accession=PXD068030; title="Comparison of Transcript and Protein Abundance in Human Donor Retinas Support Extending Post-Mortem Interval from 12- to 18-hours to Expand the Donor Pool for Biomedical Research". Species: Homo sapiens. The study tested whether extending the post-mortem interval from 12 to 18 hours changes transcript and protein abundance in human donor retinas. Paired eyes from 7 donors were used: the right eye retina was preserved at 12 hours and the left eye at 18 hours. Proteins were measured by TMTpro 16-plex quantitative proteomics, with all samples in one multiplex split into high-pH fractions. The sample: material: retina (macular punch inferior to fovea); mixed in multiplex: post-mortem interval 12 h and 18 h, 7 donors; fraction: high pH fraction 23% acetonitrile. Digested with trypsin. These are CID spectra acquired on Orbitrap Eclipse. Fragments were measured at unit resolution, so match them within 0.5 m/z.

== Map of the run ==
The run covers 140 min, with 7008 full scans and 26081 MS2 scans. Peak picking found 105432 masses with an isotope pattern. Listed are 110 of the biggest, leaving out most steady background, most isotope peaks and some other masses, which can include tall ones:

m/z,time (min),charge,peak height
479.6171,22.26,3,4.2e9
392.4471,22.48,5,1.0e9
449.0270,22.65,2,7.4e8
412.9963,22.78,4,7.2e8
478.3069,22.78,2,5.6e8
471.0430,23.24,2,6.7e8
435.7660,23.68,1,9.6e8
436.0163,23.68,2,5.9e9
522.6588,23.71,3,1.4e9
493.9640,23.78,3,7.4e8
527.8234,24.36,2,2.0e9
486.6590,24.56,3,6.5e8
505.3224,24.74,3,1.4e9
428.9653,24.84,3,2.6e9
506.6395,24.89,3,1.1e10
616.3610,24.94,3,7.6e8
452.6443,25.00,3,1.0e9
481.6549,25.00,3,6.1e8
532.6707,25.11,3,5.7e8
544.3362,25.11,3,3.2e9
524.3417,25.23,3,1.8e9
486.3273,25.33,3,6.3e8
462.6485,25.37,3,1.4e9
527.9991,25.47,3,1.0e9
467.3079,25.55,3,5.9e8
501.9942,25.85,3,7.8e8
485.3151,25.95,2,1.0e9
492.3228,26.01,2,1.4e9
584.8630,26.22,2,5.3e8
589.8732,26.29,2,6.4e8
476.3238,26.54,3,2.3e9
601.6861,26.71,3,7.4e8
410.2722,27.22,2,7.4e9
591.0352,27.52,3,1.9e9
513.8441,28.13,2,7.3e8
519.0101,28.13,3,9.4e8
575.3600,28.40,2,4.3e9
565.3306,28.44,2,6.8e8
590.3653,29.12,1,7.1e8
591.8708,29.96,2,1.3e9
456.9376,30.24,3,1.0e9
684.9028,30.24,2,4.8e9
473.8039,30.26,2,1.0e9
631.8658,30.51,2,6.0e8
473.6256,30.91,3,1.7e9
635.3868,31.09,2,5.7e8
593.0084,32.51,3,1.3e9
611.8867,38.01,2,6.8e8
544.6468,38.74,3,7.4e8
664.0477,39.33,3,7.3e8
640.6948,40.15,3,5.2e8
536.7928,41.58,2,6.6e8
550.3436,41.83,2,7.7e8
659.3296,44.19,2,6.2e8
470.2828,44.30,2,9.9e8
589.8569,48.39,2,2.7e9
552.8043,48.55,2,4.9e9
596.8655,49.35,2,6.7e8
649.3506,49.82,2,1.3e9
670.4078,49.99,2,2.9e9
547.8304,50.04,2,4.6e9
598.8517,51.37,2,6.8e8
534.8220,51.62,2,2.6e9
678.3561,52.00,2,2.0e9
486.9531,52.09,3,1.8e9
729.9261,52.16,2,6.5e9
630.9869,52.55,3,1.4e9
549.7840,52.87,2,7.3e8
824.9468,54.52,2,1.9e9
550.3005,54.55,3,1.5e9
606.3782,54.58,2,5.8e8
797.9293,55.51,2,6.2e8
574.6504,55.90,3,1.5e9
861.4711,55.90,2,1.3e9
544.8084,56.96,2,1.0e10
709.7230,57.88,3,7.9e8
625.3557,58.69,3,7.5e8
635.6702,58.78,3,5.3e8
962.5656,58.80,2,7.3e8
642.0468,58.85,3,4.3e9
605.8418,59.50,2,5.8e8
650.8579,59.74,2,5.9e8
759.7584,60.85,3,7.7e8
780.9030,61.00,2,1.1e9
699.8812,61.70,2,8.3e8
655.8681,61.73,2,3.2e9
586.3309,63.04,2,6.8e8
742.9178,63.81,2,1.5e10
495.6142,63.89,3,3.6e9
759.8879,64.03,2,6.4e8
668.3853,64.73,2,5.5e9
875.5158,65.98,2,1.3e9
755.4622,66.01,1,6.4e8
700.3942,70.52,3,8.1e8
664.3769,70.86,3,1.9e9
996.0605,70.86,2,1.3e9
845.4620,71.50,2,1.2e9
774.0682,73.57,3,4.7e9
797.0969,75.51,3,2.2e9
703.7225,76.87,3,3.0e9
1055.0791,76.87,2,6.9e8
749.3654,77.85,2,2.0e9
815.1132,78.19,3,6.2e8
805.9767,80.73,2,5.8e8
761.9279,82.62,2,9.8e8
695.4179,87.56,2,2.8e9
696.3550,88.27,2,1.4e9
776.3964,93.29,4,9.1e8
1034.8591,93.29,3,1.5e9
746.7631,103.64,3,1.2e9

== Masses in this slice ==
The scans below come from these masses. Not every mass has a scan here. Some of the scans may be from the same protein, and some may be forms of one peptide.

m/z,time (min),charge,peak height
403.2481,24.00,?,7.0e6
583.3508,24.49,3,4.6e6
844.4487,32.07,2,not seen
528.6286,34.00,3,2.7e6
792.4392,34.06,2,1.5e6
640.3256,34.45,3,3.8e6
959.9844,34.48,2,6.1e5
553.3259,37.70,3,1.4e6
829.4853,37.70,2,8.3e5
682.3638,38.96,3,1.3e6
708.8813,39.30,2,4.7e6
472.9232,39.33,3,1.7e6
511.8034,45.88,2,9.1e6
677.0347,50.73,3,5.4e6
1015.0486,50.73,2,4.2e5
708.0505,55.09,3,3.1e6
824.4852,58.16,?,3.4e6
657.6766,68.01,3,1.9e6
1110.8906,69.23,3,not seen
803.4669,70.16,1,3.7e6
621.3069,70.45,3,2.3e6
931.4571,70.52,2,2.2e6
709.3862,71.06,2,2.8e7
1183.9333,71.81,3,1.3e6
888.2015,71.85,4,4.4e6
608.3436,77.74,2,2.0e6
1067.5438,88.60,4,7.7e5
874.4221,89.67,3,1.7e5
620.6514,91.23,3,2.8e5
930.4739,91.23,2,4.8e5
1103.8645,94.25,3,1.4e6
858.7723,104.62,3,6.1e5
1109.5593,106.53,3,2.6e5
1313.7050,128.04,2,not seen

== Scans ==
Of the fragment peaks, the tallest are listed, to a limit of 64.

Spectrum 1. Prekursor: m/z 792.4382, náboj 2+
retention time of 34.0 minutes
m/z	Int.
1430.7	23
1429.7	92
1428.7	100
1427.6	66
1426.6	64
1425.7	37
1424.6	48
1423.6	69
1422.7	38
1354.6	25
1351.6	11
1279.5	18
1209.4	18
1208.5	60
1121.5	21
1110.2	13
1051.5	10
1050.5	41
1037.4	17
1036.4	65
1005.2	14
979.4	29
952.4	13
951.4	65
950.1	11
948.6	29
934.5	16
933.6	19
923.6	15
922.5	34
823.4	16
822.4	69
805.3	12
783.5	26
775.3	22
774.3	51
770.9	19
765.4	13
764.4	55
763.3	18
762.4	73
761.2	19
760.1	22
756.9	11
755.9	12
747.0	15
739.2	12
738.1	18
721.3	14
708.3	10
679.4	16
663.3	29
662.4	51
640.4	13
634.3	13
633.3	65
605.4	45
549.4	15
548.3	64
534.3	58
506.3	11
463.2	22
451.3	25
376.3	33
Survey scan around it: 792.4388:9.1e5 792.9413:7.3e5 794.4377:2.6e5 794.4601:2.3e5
Identified fragments: 762.4 -> b5, 822.4 -> y5, 1036.4 -> b8, 951.4 -> y6, 633.3 -> b4, 548.3 -> y2, 1208.5 -> y9, 534.3 -> b3, 662.4 -> y4, 605.4 -> y3, 1050.5 -> y7, 922.5 -> b6, 376.3 -> b1, 979.4 -> b7, 663.3 -> y4 iso1, 783.5 -> p-18(2+), 451.3 -> y1, 463.2 -> b2, 1121.5 -> y8, 763.3 -> b5 iso1, 1209.4 -> y9 iso1, 1037.4 -> b8 iso1, 823.4 -> y5 iso1, 549.4 -> y2 iso1, 923.6 -> b6 iso1, 952.4 -> y6 iso1, 634.3 -> b4 iso1, 805.3 -> y5-17, 506.3 -> a3, 1051.5 -> y7 iso1
Rank 1: (tmtpro)-ASAVEC(cam)GGPK(tmtpro)
Match confidence: confident

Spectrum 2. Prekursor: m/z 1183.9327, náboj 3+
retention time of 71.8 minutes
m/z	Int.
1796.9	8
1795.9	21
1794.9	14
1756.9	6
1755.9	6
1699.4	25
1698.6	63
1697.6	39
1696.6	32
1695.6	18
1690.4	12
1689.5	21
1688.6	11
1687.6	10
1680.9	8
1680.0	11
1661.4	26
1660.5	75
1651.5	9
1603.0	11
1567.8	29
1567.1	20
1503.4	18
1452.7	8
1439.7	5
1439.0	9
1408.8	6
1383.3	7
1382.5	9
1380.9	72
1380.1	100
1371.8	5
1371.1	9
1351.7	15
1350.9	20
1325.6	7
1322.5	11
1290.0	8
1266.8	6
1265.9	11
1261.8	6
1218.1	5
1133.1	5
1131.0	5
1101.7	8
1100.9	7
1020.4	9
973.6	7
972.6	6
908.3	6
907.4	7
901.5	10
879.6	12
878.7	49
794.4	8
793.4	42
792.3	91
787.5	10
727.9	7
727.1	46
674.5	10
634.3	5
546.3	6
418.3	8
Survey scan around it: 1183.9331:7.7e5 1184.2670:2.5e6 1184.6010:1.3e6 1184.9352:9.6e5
Identified fragments: 1380.1 -> b22(2+), 792.3 -> y8, 878.7 -> y14(2+), 727.1 -> y11(2+), 793.4 -> y8 iso1, 1567.8 -> y12, 1567.1 -> y29(2+), 1794.9 -> b16, 1680.0 -> b15 or b29-17(2+), 1265.9 -> b20(2+), 1322.5 -> b21(2+), 674.5 -> b5, 901.5 -> b7, 787.5 -> b6, 1382.5 -> y24(2+), 1439.0 -> y25(2+), 1020.4 -> y10, 418.3 -> b1, 1290.0 -> y22(2+), 1452.7 -> y11, 1100.9 -> y18(2+), 907.4 -> y9, 1755.9 -> y14, 972.6 -> b8, 1756.9 -> y14 iso1, 1261.8 -> b11-18, 634.3 -> y6
Rank 1: (tmtpro)-LGAGALNAGSYASLEDTSDK(tmtpro)LDGTASEDGR
Match confidence: confident

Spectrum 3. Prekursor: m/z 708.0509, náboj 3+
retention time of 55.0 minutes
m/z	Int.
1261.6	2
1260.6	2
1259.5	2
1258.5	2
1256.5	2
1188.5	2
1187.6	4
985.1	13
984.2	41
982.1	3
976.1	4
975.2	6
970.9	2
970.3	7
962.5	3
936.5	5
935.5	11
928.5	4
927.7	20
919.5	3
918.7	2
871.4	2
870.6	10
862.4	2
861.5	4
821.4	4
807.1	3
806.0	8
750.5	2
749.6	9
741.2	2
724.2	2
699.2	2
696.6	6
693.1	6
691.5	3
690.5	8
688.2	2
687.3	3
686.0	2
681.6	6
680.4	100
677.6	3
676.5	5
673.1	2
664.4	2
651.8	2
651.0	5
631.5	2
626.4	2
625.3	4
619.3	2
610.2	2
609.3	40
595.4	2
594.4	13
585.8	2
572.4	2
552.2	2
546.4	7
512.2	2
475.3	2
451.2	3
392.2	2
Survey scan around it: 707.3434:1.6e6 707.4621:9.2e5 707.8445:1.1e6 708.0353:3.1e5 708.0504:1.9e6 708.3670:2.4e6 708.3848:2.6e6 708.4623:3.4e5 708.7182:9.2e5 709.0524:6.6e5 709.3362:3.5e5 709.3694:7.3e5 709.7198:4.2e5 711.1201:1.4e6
Identified fragments: 984.2 -> b15(2+), 927.7 -> b14(2+), 594.4 -> y10(2+), 935.5 -> b6, 870.6 -> b13(2+), 749.6 -> b11(2+), 806.0 -> b12(2+), 546.4 -> b3, 936.5 -> b6 iso1, 1187.6 -> y10, 821.4 -> b5, 625.3 -> y5, 962.5 -> y8, 1261.6 -> b9, 1188.5 -> y10 iso1, 475.3 -> b2, 626.4 -> y5 iso1
Rank 1: (tmtpro)-AVAFQNPQTHVIENLH
Match confidence: confident

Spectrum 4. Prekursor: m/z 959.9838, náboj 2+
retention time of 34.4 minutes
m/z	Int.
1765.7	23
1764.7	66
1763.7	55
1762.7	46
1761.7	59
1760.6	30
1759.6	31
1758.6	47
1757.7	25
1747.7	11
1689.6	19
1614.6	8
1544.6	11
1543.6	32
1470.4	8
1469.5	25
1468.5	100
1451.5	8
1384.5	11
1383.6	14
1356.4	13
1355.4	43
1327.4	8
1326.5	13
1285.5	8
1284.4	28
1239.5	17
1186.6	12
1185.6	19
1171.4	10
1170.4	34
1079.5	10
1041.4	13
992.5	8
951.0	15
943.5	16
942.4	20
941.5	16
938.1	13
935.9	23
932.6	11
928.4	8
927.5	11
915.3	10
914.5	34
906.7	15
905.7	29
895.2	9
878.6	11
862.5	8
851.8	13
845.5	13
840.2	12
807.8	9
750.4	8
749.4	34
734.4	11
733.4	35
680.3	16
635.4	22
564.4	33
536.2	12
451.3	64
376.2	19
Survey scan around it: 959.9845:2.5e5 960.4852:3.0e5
Identified fragments: 1468.5 -> b11, 451.3 -> y1, 1355.4 -> b10, 749.4 -> y4, 1170.4 -> b8, 564.4 -> y2, 1543.6 -> y11, 1284.4 -> b9, 1469.5 -> b11 iso1, 635.4 -> y3, 376.2 -> b1, 1239.5 -> y8, 680.3 -> b4, 951.0 -> p-18(2+), 1383.6 -> y10, 1326.5 -> y9, 1356.4 -> b10 iso1, 1041.4 -> b7, 840.2 -> b5, 536.2 -> b2, 878.6 -> y5, 1544.6 -> y11 iso1, 1384.5 -> y10 iso1, 1079.5 -> y7, 1171.4 -> b8 iso1, 992.5 -> y6, 1327.4 -> y9 iso1, 1451.5 -> b11-17, 1285.5 -> b9 iso1, 750.4 -> y4 iso1
Rank 1: (tmtpro)-AC(cam)GSC(cam)SNENALK(tmtpro)
Match confidence: confident

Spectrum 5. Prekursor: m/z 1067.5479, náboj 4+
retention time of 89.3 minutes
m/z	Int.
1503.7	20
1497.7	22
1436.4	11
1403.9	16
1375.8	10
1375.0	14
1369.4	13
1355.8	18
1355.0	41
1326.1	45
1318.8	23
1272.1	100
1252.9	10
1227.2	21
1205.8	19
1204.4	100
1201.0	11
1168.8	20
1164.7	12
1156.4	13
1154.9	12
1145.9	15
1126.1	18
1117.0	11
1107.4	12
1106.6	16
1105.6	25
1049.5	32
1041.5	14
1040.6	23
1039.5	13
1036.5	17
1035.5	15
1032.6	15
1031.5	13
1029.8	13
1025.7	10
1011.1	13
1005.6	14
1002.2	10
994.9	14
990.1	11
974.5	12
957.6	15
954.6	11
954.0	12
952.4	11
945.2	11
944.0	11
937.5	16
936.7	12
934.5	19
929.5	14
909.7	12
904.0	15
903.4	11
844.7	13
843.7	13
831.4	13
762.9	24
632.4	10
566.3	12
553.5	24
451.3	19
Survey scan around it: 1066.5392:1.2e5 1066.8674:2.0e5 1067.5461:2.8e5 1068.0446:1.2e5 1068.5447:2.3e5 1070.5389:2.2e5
Identified fragments: none
Rank 1: no reliable match

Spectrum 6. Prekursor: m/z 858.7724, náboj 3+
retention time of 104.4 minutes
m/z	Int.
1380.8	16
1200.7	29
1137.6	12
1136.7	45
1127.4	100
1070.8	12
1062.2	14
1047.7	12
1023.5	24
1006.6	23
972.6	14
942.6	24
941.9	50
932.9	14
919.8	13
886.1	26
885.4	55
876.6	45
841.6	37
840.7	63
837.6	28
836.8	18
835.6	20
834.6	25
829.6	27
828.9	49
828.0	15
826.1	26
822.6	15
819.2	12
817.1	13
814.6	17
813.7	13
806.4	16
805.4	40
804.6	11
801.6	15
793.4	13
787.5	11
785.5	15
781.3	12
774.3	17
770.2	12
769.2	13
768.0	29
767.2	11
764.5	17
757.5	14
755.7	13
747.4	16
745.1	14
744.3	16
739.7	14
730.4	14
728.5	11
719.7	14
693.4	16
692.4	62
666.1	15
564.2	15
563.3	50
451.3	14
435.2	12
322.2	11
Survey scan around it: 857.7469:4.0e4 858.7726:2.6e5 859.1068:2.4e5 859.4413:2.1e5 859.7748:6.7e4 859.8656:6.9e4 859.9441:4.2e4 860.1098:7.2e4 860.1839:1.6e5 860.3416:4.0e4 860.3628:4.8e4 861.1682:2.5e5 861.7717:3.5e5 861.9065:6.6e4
Identified fragments: 1127.4 -> b16(2+), 692.4 -> y5, 885.4 -> b12(2+), 941.9 -> b13(2+), 563.3 -> y4, 828.9 -> b11(2+), 876.6 -> b5 or b12-18(2+), 1136.7 -> b7, 805.4 -> y6, 1200.7 -> b17(2+), 1023.5 -> b6, 1006.6 -> b14(2+), 764.5 -> b10(2+), 806.4 -> y6 iso1, 693.4 -> y5 iso1, 1380.8 -> b9, 747.4 -> b4, 564.2 -> y4 iso1, 435.2 -> y3, 1137.6 -> b7 iso1, 1070.8 -> b15(2+), 1047.7 -> y8, 322.2 -> y2, 787.5 -> y6-18
Rank 1: (tmtpro)-IESLEFLDEM(ox)ELLEQLM(ox)R
Match confidence: confident

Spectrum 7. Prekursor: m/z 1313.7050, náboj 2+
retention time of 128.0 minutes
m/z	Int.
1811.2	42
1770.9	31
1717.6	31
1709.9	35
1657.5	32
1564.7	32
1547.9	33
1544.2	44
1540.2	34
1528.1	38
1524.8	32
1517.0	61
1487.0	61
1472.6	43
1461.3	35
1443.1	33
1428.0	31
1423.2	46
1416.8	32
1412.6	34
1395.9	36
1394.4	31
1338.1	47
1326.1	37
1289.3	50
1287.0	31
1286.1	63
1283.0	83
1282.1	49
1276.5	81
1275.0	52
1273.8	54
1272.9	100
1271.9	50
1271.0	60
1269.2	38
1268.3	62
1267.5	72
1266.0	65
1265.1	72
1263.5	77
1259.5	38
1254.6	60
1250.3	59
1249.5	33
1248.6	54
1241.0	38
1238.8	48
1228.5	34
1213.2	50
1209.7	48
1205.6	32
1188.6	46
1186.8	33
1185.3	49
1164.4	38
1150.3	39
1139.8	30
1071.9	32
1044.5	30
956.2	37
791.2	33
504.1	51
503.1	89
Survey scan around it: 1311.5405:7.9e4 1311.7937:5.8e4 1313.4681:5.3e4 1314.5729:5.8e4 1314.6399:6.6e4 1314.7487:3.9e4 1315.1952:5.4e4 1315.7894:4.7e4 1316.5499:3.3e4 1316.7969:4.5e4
Identified fragments: none
Rank 1: no peptide assigned

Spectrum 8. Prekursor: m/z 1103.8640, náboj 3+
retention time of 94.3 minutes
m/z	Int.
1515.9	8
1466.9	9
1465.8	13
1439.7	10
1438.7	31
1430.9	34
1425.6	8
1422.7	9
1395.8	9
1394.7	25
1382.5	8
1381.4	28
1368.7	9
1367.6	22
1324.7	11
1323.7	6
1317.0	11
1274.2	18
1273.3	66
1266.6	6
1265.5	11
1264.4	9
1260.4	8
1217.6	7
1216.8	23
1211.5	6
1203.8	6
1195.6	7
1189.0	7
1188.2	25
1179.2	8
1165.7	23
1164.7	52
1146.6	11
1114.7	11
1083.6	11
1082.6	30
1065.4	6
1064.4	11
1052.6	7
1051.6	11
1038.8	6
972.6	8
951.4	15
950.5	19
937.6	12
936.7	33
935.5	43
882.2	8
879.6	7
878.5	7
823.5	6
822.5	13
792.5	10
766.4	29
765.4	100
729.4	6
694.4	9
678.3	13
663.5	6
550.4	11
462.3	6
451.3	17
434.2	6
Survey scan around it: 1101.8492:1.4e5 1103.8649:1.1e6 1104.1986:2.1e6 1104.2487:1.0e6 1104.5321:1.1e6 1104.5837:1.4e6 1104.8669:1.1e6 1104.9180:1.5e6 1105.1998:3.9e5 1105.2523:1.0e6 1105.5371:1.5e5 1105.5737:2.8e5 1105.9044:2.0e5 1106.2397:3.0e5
Identified fragments: 765.4 -> y7, 1273.3 -> b21(2+), 1164.7 -> b8, 935.5 -> y9, 936.7 -> y9 iso1, 1438.7 -> y27(2+), 1082.6 -> y10, 766.4 -> y7 iso1, 1394.7 -> b10, 1188.2 -> b19(2+), 1216.8 -> b20(2+), 1165.7 -> b8 iso1, 1367.6 -> b23(2+), 950.5 -> b6, 1465.8 -> b11, 822.5 -> b4, 678.3 -> y6, 1083.6 -> y10 iso1, 1064.4 -> y20-18(2+) or y10-18, 1114.7 -> b18(2+), 1051.6 -> b7, 1317.0 -> b22(2+), 1146.6 -> b8-18, 694.4 -> b3, 1395.8 -> b10 iso1, 1466.9 -> b11 iso1, 1515.9 -> b26-18(2+), 1179.2 -> b19-18(2+), 1425.6 -> y13, 1052.6 -> b7 iso1, 1195.6 -> y11, 879.6 -> b5, 878.5 -> y8, 823.5 -> b4 iso1, 434.2 -> b1, 462.3 -> y4
Rank 1: (tmtpro)-EFLQGATITEAC(cam)DGSDDIFGLSTDSLSR
Match confidence: confident

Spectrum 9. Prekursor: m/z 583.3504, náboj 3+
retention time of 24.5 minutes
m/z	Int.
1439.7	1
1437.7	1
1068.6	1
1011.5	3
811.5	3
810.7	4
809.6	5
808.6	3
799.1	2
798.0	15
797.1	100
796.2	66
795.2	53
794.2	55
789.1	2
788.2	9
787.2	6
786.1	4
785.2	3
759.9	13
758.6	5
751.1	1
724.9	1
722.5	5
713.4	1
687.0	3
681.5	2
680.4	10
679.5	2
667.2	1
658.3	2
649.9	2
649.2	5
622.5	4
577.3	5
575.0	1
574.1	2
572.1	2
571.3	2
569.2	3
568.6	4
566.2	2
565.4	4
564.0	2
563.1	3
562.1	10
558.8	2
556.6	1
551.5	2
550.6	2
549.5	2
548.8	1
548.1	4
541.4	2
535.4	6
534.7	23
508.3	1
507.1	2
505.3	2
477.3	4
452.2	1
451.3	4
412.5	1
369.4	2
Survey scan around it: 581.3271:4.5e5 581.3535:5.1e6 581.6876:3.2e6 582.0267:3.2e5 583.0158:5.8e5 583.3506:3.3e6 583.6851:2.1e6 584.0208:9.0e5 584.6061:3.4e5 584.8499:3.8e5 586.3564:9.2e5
Identified fragments: 534.7 -> b4(2+), 680.4 -> y3, 451.3 -> y1, 477.3 -> b3(2+), 1011.5 -> y6, 681.5 -> y3 iso1, 369.4 -> b1(2+), 452.2 -> y1 iso1, 1068.6 -> b4
Rank 1: (tmtpro)-K(tmtpro)SEDTQK(tmtpro)
Match confidence: probable

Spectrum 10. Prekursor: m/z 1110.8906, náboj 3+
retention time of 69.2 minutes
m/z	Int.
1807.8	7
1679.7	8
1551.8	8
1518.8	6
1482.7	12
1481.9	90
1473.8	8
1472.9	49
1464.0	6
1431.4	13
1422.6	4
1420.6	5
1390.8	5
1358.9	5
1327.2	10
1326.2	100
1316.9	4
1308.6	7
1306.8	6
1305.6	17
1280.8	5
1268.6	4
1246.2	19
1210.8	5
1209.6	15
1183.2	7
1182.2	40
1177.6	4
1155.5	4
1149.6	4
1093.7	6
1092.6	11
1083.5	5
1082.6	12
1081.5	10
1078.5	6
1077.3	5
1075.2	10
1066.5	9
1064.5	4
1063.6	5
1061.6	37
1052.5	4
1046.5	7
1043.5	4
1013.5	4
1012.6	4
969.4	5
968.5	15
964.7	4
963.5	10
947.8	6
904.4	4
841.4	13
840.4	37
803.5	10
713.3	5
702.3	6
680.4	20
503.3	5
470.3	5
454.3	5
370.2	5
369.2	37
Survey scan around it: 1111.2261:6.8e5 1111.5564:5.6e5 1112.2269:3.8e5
Identified fragments: 1326.2 -> b21(2+), 1481.9 -> b24(2+), 1472.9 -> b24-18(2+), 1182.2 -> b19(2+), 1061.6 -> b17(2+), 840.4 -> y7, 369.2 -> y3, 680.4 -> y6, 1246.2 -> b20(2+), 968.5 -> y8, 1209.6 -> y10, 1431.4 -> b23(2+), 841.4 -> y7 iso1, 1082.6 -> y19-18(2+), 1092.6 -> b7, 963.5 -> b6, 1081.5 -> y9, 803.5 -> b5, 1679.7 -> b13, 1551.8 -> b12, 1807.8 -> b14, 1308.6 -> y11, 1093.7 -> b7 iso1, 503.3 -> b2, 1420.6 -> b11, 370.2 -> y3 iso1, 470.3 -> y4, 1210.8 -> y10 iso1, 969.4 -> y8 iso1, 1052.5 -> b17-18(2+), 1013.5 -> y17(2+), 904.4 -> b14(2+), 1149.6 -> b8, 964.7 -> b6 iso1
Rank 1: (tmtpro)-VVSNVC(cam)EGGVDMQQSQVQLQC(cam)PLTPPR
Match confidence: confident

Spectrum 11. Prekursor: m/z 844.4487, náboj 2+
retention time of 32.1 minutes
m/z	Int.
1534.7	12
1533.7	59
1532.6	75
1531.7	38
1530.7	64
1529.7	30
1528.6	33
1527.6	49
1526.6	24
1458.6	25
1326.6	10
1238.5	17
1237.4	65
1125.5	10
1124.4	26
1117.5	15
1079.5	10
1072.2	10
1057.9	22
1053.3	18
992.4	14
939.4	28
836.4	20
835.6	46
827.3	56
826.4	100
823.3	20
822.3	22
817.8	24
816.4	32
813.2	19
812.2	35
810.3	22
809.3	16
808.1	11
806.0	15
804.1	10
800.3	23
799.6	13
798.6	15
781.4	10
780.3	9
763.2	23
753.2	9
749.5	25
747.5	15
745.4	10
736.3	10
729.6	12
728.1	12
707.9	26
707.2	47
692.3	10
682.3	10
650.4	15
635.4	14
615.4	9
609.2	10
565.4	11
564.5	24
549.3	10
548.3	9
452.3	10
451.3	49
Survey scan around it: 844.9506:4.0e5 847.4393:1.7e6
Against scan 4, the neutral mass is about 231.07 Da lighter. Shared peaks include scan 4's y1, y2, y3, y4, y6, y7 and y9. Moved by the same mass: scan 4's b5 to 609.2 (b3 here), b7 to 810.3 (b5 here), b8 to 939.4 (b6 here), b9 to 1053.3 (b7 here), b10 to 1124.4 (b8 here).
Identified fragments: 1237.4 -> b9, 451.3 -> y1, 835.6 -> p-18(2+), 939.4 -> b6, 1124.4 -> b8, 749.5 -> y4, 564.5 -> y2, 810.3 -> b5, 1053.3 -> b7, 1238.5 -> b9 iso1, 635.4 -> y3, 992.4 -> y6, 565.4 -> y2 iso1, 1079.5 -> y7, 609.2 -> b3, 1326.6 -> y9, 452.3 -> y1 iso1, 1125.5 -> b8 iso1
Rank 1: (tmtpro)-GSC(cam)SNENALK(tmtpro)
Match confidence: confident

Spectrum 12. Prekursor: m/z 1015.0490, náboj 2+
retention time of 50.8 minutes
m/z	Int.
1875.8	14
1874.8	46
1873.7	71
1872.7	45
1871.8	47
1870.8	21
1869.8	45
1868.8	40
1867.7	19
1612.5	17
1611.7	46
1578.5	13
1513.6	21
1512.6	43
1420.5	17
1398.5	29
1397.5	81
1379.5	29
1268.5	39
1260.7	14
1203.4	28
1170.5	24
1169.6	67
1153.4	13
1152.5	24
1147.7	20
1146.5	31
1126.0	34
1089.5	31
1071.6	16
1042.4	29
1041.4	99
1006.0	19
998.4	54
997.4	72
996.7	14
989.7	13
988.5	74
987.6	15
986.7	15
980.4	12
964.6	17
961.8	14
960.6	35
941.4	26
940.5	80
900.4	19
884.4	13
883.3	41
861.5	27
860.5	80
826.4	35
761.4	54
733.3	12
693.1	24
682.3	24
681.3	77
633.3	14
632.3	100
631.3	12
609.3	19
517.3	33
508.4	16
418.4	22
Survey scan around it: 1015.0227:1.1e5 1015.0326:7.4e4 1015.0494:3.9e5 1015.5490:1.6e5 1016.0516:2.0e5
Identified fragments: 632.3 -> b3, 1041.4 -> y8, 1397.5 -> y11, 860.5 -> b5, 940.5 -> y7, 988.5 -> b6, 1169.6 -> y9, 761.4 -> b4, 1611.7 -> y13, 1512.6 -> y12, 883.3 -> y6, 1268.5 -> y10, 826.4 -> y5, 517.3 -> b2, 1089.5 -> b7, 1146.5 -> b8, 1042.4 -> y8 iso1, 1398.5 -> y11 iso1, 861.5 -> b5 iso1, 941.4 -> y7 iso1, 1152.5 -> y9-17, 1170.5 -> y9 iso1, 418.4 -> b1, 1513.6 -> y12 iso1, 1006.0 -> p-18(2+), 609.3 -> y3, 1420.5 -> b11, 508.4 -> y2, 1071.6 -> b7-18, 1260.7 -> b10, 633.3 -> b3 iso1, 884.4 -> y6 iso1, 989.7 -> b6 iso1, 1153.4 -> y9-17 iso1, 733.3 -> a4
Rank 1: (tmtpro)-LVDEVQTGGGC(cam)TGK(tmtpro)
Match confidence: confident

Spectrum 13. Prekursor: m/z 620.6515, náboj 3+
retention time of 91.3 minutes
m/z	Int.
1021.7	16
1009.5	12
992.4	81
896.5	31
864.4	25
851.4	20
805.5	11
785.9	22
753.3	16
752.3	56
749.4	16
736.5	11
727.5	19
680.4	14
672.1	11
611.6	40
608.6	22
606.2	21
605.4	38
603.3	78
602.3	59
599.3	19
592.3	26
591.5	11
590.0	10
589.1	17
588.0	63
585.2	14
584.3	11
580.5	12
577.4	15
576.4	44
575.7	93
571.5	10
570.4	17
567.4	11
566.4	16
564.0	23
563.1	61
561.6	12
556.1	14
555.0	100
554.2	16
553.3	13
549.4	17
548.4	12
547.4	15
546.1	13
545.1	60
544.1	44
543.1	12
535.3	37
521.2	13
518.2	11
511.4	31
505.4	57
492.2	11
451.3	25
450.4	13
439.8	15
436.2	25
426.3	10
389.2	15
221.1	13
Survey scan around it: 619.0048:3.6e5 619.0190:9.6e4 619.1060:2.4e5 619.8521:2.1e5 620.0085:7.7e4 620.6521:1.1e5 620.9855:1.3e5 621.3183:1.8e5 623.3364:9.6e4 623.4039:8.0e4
Identified fragments: 555.0 -> b7(2+), 505.4 -> b6(2+), 752.3 -> y6, 605.4 -> y5, 896.5 -> b5, 785.9 -> b11(2+), 851.4 -> y7, 753.3 -> y6 iso1, 389.2 -> y3, 680.4 -> b3, 1009.5 -> b6, 518.2 -> y4, 672.1 -> b9(2+), 736.5 -> b10(2+), 426.3 -> y7(2+)
Rank 1: (tmtpro)-DFLTDLVM(ox)SEVDR
Match confidence: probable

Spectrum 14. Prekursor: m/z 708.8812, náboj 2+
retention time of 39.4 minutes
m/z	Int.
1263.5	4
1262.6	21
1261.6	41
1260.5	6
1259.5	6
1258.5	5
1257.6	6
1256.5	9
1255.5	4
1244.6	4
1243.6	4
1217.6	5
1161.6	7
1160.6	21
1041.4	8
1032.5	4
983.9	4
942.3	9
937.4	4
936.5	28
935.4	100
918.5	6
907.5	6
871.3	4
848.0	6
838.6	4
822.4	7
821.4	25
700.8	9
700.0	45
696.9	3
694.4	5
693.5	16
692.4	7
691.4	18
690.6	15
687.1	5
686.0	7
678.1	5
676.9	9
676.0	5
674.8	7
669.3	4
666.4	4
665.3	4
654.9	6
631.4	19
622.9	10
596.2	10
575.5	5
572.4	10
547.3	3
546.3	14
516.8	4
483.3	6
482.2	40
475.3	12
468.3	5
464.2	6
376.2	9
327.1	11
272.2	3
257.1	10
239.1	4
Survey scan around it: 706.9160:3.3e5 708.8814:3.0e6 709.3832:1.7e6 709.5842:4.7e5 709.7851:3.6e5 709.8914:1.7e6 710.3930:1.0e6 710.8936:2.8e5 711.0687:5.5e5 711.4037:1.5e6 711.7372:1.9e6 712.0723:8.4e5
Against scan 3, this peptide measures about 705.38 Da lighter. Recurring here: that scan's b2, b3, b5, b6 and b9. Moved by the same mass: scan 3's y8 to 257.1 (y2 here), y10 to 482.2 (y4 here).
Identified fragments: 935.4 -> b6, 700.0 -> p-18(2+), 1261.6 -> b9, 482.2 -> y4, 936.5 -> b6 iso1, 821.4 -> b5, 1262.6 -> b9 iso1, 1160.6 -> b8, 693.5 -> b4, 546.3 -> b3, 475.3 -> b2, 257.1 -> y2, 596.2 -> y5, 942.3 -> y8, 376.2 -> b1, 1041.4 -> y9, 1161.6 -> b8 iso1, 822.4 -> b5 iso1, 918.5 -> b6-17, 483.3 -> y4 iso1, 464.2 -> y4-18, 907.5 -> a6, 694.4 -> b4 iso1, 1244.6 -> b9-17, 239.1 -> y2-18, 871.3 -> y7, 1243.6 -> b9-18, 1032.5 -> b7, 547.3 -> b3 iso1
Rank 1: (tmtpro)-AVAFQNPQTH
Match confidence: confident

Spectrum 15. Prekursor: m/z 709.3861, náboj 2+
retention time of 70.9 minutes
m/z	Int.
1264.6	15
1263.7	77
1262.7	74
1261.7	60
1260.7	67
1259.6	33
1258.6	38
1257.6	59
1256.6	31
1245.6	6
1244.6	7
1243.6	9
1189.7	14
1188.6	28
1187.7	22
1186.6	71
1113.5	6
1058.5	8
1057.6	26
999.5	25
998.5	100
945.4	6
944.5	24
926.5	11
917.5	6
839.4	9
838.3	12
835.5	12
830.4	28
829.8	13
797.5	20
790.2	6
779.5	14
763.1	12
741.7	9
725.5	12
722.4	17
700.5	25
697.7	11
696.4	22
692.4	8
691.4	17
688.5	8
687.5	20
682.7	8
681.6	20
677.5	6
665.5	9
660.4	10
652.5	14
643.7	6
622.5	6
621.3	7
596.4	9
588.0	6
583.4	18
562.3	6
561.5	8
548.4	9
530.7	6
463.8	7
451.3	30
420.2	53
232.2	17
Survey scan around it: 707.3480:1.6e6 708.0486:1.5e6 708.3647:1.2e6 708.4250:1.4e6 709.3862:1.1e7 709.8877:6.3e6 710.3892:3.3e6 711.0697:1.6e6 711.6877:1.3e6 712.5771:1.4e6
Identified fragments: 998.5 -> y8, 1186.6 -> b7, 420.2 -> b1, 1057.6 -> b6, 999.5 -> y8 iso1, 700.5 -> p-18(2+), 944.5 -> b5, 1187.7 -> b7 iso1, 696.4 -> b3, 797.5 -> b4, 583.4 -> b2, 232.2 -> y2, 722.4 -> y6, 779.5 -> b4-18, 835.5 -> y7, 926.5 -> b5-18, 1243.6 -> b8, 1058.5 -> b6 iso1, 1244.6 -> b8 iso1, 621.3 -> y5, 945.4 -> b5 iso1
Rank 1: (tmtpro)-DYITFIEGR
Match confidence: confident

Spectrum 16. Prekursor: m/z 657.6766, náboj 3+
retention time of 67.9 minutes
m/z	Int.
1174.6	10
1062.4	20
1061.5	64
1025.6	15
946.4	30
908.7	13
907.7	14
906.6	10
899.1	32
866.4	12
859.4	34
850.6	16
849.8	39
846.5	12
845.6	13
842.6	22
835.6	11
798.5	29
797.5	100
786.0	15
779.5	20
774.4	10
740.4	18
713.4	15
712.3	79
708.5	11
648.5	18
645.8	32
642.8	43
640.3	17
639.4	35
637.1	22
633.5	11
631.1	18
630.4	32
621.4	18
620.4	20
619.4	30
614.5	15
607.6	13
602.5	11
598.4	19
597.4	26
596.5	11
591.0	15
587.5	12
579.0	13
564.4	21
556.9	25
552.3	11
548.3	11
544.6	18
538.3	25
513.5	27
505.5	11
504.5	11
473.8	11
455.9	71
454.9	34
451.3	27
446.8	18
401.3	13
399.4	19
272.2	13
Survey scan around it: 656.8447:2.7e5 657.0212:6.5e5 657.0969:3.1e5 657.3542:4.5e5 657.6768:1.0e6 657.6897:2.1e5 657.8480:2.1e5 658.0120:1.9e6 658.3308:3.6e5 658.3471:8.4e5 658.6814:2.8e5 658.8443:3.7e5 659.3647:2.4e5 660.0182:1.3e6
Identified fragments: 797.5 -> y7, 712.3 -> b3, 455.9 -> y8(2+), 1061.5 -> b6, 639.4 -> y5, 859.4 -> b4, 630.4 -> y11(2+), 899.1 -> b13(2+), 946.4 -> b5, 798.5 -> y7 iso1, 513.5 -> y9(2+), 597.4 -> b2, 538.3 -> y4, 556.9 -> y10(2+), 842.6 -> b12(2+), 1062.4 -> b6 iso1, 399.4 -> y7(2+), 740.4 -> y6, 640.3 -> y5 iso1, 1025.6 -> y9, 786.0 -> b11(2+), 713.4 -> b3 iso1, 401.3 -> y3, 579.0 -> b7-18(2+), 708.5 -> b10-18(2+), 1174.6 -> b7
Rank 1: (tmtpro)-YEDFSN(deam)LGTTHLLR
Match confidence: confident

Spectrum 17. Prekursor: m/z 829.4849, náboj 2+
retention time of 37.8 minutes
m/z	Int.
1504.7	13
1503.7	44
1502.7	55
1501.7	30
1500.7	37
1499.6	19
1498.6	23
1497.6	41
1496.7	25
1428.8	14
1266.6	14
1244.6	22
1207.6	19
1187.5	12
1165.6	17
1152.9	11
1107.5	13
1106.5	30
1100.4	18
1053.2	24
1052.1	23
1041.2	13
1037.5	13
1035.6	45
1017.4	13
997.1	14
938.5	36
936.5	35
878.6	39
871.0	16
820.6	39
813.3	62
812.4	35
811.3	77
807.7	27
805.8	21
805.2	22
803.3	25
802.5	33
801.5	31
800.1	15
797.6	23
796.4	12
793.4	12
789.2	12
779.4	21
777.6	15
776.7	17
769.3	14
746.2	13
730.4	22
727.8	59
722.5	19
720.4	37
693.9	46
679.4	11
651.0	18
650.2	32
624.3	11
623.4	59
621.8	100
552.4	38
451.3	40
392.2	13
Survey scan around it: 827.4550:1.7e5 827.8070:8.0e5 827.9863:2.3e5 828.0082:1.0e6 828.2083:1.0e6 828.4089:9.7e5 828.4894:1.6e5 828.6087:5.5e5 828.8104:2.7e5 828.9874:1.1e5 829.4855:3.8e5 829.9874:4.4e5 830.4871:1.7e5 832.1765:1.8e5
Identified fragments: 623.4 -> y3, 1035.6 -> b7, 451.3 -> y1, 820.6 -> p-18(2+), 552.4 -> y2, 720.4 -> b4, 938.5 -> y6, 936.5 -> b6, 1106.5 -> b8, 1207.6 -> b9, 722.5 -> y4, 1165.6 -> y8, 1266.6 -> y9, 1037.5 -> y7, 392.2 -> b1, 1107.5 -> b8 iso1, 624.3 -> y3 iso1
Rank 1: (tmtpro)-STQVDTVATK(tmtpro)
Match confidence: confident

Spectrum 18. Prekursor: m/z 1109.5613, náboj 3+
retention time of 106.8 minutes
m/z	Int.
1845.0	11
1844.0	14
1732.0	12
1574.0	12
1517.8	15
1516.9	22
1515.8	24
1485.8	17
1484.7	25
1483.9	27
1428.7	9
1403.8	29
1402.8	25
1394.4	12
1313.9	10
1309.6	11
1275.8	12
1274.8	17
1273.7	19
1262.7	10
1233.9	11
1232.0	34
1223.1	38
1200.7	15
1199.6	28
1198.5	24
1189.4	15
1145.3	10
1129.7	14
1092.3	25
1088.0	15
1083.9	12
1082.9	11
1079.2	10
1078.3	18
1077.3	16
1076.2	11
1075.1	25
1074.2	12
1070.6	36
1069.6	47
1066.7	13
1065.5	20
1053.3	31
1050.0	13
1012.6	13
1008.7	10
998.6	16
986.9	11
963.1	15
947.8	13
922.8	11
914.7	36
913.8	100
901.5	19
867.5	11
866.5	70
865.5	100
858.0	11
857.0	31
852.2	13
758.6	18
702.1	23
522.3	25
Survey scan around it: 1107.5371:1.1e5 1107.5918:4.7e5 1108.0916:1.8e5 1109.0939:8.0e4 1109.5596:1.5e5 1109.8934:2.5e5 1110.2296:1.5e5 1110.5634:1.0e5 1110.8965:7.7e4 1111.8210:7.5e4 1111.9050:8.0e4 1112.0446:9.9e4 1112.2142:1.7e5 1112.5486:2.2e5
Identified fragments: 913.8 -> b14-18(2+), 865.5 -> y7, 866.5 -> y7 iso1, 1069.6 -> y9, 1070.6 -> y9 iso1, 1232.0 -> b20(2+), 857.0 -> b13-18(2+), 1483.9 -> y13, 1075.1 -> y20-18(2+), 1402.8 -> b9, 522.3 -> y4, 1484.7 -> y13 iso1, 1515.8 -> b10, 1198.5 -> y10, 702.1 -> b9(2+), 1516.9 -> b10 iso1, 901.5 -> b5, 1273.7 -> b8, 758.6 -> b10(2+), 1274.8 -> b8 iso1, 963.1 -> y18(2+), 1129.7 -> b18(2+), 1844.0 -> b14, 1012.6 -> y8, 1394.4 -> b23-18(2+), 1845.0 -> b14 iso1, 922.8 -> b14(2+), 1008.7 -> b16(2+)
Rank 1: (tmtpro)-EEPQIC(cam)VIELGGTIGDIEGM(ox)PFVEAFR
Match confidence: probable

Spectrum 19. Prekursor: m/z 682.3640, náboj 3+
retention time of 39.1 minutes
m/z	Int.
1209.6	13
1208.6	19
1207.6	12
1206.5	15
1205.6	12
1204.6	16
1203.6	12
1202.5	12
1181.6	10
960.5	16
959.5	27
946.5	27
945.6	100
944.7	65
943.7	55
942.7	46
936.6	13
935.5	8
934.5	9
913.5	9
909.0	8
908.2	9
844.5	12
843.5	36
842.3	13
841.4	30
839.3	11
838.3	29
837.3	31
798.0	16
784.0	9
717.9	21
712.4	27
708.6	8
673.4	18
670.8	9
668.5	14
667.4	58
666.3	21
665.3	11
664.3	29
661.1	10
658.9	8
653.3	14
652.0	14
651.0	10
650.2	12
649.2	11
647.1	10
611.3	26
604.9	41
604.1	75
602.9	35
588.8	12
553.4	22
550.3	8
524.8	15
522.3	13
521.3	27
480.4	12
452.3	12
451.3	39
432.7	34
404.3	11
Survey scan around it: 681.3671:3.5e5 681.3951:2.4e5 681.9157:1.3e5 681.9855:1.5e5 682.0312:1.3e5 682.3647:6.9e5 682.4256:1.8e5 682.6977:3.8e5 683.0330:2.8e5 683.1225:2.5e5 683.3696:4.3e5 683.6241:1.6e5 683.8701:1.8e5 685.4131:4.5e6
Identified fragments: 667.4 -> b9(2+), 451.3 -> y1, 602.9 -> b8(2+), 432.7 -> b4(2+), 841.4 -> y4, 959.5 -> b5-18, 712.4 -> y3, 611.3 -> y2, 553.4 -> b7(2+), 717.9 -> b10(2+), 960.5 -> b5-18 iso1, 798.0 -> b11(2+), 1204.6 -> b8, 524.8 -> b6(2+), 842.3 -> y4 iso1, 452.3 -> y1 iso1, 1205.6 -> b8 iso1, 649.2 -> y9(2+), 1181.6 -> y8
Rank 1: (tmtpro)-RQC(cam)DLAGVETC(cam)K(tmtpro)
Match confidence: confident

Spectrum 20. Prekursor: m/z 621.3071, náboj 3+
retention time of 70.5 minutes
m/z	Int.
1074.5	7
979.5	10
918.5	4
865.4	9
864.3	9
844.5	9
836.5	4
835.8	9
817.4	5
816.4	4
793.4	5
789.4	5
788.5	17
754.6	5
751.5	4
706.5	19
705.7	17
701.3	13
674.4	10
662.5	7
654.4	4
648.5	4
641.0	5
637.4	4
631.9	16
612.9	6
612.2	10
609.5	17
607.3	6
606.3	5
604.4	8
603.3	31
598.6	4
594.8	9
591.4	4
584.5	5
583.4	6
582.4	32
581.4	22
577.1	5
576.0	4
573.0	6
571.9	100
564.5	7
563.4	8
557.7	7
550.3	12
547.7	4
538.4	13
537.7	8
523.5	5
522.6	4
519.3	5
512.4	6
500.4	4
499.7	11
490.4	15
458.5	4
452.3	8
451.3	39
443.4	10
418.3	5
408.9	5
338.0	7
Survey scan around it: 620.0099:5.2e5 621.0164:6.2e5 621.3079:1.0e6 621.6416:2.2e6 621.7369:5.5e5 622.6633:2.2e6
Identified fragments: 603.3 -> b3, 581.4 -> b8(2+), 788.5 -> b5, 705.7 -> b10(2+), 490.4 -> b2, 701.3 -> y5, 550.3 -> y4, 499.7 -> b7(2+), 443.4 -> b6(2+), 674.4 -> b4, 844.5 -> b12(2+), 594.8 -> y9(2+), 864.3 -> y6, 537.7 -> y8(2+), 604.4 -> b3 iso1, 1074.5 -> y8, 789.4 -> b5 iso1
Rank 1: (tmtpro)-NALANPLYC(triox)PDYR
Match confidence: probable

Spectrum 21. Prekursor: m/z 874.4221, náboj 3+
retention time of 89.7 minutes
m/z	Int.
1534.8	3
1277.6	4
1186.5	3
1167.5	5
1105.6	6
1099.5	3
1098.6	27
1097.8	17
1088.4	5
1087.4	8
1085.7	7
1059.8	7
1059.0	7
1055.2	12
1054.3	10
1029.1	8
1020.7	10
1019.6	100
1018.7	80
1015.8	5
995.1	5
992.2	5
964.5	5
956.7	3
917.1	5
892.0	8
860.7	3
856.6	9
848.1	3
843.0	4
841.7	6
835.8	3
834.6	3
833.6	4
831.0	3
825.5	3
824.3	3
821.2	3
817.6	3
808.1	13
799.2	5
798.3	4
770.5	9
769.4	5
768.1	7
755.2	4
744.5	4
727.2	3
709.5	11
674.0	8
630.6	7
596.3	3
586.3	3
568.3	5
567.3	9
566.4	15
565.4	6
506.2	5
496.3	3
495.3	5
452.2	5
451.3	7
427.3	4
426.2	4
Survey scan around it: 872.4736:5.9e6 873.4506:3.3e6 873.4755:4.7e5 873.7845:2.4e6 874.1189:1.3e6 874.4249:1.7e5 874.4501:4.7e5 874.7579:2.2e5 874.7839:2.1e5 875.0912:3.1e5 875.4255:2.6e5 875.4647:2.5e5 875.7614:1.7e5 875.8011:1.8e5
Identified fragments: 709.5 -> b11-18(2+), 674.0 -> b10-18(2+), 1087.4 -> y8, 1029.1 -> b16(2+), 768.1 -> b12(2+), 1085.7 -> b17(2+), 1105.6 -> b7, 565.4 -> y4, 964.5 -> b15(2+), 1088.4 -> y8 iso1, 1277.6 -> b9, 1186.5 -> y9, 1534.8 -> b12, 825.5 -> b13(2+)
Rank 1: (tmtpro)-LLSN(deam)GWETASAVDMM(ox)ELYNR
Match confidence: likely
Runners-up: (tmtpro)-LLSN(deam)GWETASAVDM(ox)MELYNR (unlikely)

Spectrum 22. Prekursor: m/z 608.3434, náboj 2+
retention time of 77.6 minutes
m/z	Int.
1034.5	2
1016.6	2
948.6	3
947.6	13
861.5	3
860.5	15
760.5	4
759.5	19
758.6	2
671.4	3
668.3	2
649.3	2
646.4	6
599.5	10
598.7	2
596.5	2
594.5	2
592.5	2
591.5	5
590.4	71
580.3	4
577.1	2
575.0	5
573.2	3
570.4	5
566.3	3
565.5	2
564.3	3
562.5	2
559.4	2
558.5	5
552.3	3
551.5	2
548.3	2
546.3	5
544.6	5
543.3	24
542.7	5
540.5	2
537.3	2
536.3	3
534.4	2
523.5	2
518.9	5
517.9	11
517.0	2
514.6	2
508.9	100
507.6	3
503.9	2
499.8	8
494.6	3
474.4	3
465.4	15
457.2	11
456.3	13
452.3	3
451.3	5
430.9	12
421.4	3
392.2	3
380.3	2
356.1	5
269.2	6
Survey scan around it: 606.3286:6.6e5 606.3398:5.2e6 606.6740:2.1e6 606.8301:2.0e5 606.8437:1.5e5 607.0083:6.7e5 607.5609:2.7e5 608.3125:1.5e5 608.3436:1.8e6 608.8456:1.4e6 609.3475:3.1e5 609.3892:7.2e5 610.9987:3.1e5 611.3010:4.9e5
Identified fragments: 759.5 -> b4, 860.5 -> b5, 947.6 -> b6, 457.2 -> y4, 599.5 -> p-18(2+), 269.2 -> y2, 646.4 -> b3, 356.1 -> y3, 570.4 -> y5, 760.5 -> b4 iso1, 948.6 -> b6 iso1, 552.3 -> y5-18, 861.5 -> b5 iso1, 392.2 -> a1, 1016.6 -> b7-18, 1034.5 -> b7
Rank 1: (tmtpro)-DLLLTSSY
Match confidence: confident

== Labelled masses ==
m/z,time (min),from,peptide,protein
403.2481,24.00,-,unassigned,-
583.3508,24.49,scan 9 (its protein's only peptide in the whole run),(tmtpro)-K(tmtpro)SEDTQK(tmtpro),BOD1L1 (rests on one peptide)
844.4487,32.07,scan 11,(tmtpro)-GSC(cam)SNENALK(tmtpro),ABAT
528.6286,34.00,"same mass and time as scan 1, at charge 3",(tmtpro)-ASAVEC(cam)GGPK(tmtpro),RAB3IP
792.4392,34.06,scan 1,(tmtpro)-ASAVEC(cam)GGPK(tmtpro),RAB3IP
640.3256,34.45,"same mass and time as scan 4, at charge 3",(tmtpro)-AC(cam)GSC(cam)SNENALK(tmtpro),ABAT
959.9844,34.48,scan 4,(tmtpro)-AC(cam)GSC(cam)SNENALK(tmtpro),ABAT
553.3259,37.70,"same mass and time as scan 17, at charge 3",(tmtpro)-STQVDTVATK(tmtpro),SLC3A2
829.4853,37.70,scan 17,(tmtpro)-STQVDTVATK(tmtpro),SLC3A2
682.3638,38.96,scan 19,(tmtpro)-RQC(cam)DLAGVETC(cam)K(tmtpro),LCMT1
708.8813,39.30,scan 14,(tmtpro)-AVAFQNPQTH,UQCRC2
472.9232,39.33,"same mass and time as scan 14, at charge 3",(tmtpro)-AVAFQNPQTH,UQCRC2
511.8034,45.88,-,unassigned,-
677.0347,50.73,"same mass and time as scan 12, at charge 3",(tmtpro)-LVDEVQTGGGC(cam)TGK(tmtpro),ABAT
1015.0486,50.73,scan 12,(tmtpro)-LVDEVQTGGGC(cam)TGK(tmtpro),ABAT
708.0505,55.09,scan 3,(tmtpro)-AVAFQNPQTHVIENLH,UQCRC2
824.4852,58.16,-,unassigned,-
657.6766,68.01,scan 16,(tmtpro)-YEDFSN(deam)LGTTHLLR,UQCRC2
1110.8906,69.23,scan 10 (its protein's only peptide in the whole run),(tmtpro)-VVSNVC(cam)EGGVDMQQSQVQLQC(cam)PLTPPR,SORCS2 (rests on one peptide)
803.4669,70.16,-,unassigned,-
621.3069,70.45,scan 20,(tmtpro)-NALANPLYC(triox)PDYR,UQCRC2
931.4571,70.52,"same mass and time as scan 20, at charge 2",(tmtpro)-NALANPLYC(triox)PDYR,UQCRC2
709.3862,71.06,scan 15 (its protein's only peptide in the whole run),(tmtpro)-DYITFIEGR,MBOAT2 (rests on one peptide)
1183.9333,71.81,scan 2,(tmtpro)-LGAGALNAGSYASLEDTSDK(tmtpro)LDGTASEDGR,CLASP2 (or a close relative)
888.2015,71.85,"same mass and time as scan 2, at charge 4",(tmtpro)-LGAGALNAGSYASLEDTSDK(tmtpro)LDGTASEDGR,CLASP2 (or a close relative)
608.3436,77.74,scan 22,(tmtpro)-DLLLTSSY,SLC3A2
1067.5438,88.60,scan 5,unassigned,-
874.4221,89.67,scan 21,(tmtpro)-LLSN(deam)GWETASAVDMM(ox)ELYNR (uncertain),"LCMT1, if the peptide is right"
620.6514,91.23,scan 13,(tmtpro)-DFLTDLVM(ox)SEVDR,RASAL2
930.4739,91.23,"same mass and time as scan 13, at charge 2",(tmtpro)-DFLTDLVM(ox)SEVDR,RASAL2
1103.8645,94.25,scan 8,(tmtpro)-EFLQGATITEAC(cam)DGSDDIFGLSTDSLSR,RAB3IP
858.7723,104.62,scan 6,(tmtpro)-IESLEFLDEM(ox)ELLEQLM(ox)R,LCMT1
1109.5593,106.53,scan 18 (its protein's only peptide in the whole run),(tmtpro)-EEPQIC(cam)VIELGGTIGDIEGM(ox)PFVEAFR,CTPS2 (rests on one peptide)
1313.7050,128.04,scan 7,unassigned,-

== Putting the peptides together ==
- Scans 1 and 8: 2 peptides of Rab-3A-interacting protein (RAB3IP, Q96QF0). These scans cover residues 133-160 and 384-393 of its 476 residues.
- Scans 3, 14, 16 and 20: 4 peptides of Cytochrome b-c1 complex subunit 2, mitochondrial (UQCRC2, P22695). These scans cover residues 71-84, 163-178 and 184-196 of its 453 residues.
- Scans 4, 11 and 12: 3 peptides of 4-aminobutyrate aminotransferase, mitochondrial (ABAT, P80404). These scans cover residues 162-173 and 324-337 of its 500 residues.
- Scans 6 and 19: 2 peptides of Leucine carboxyl methyltransferase 1 (LCMT1, Q9UIC8). These scans cover residues 248-259 and 296-313 of its 334 residues. Scan 21 may belong here too.
- Scans 17 and 22: 2 peptides of Amino acid transporter heavy chain SLC3A2 (SLC3A2, P08195). These scans cover residues 320-329 and 397-404 of its 630 residues.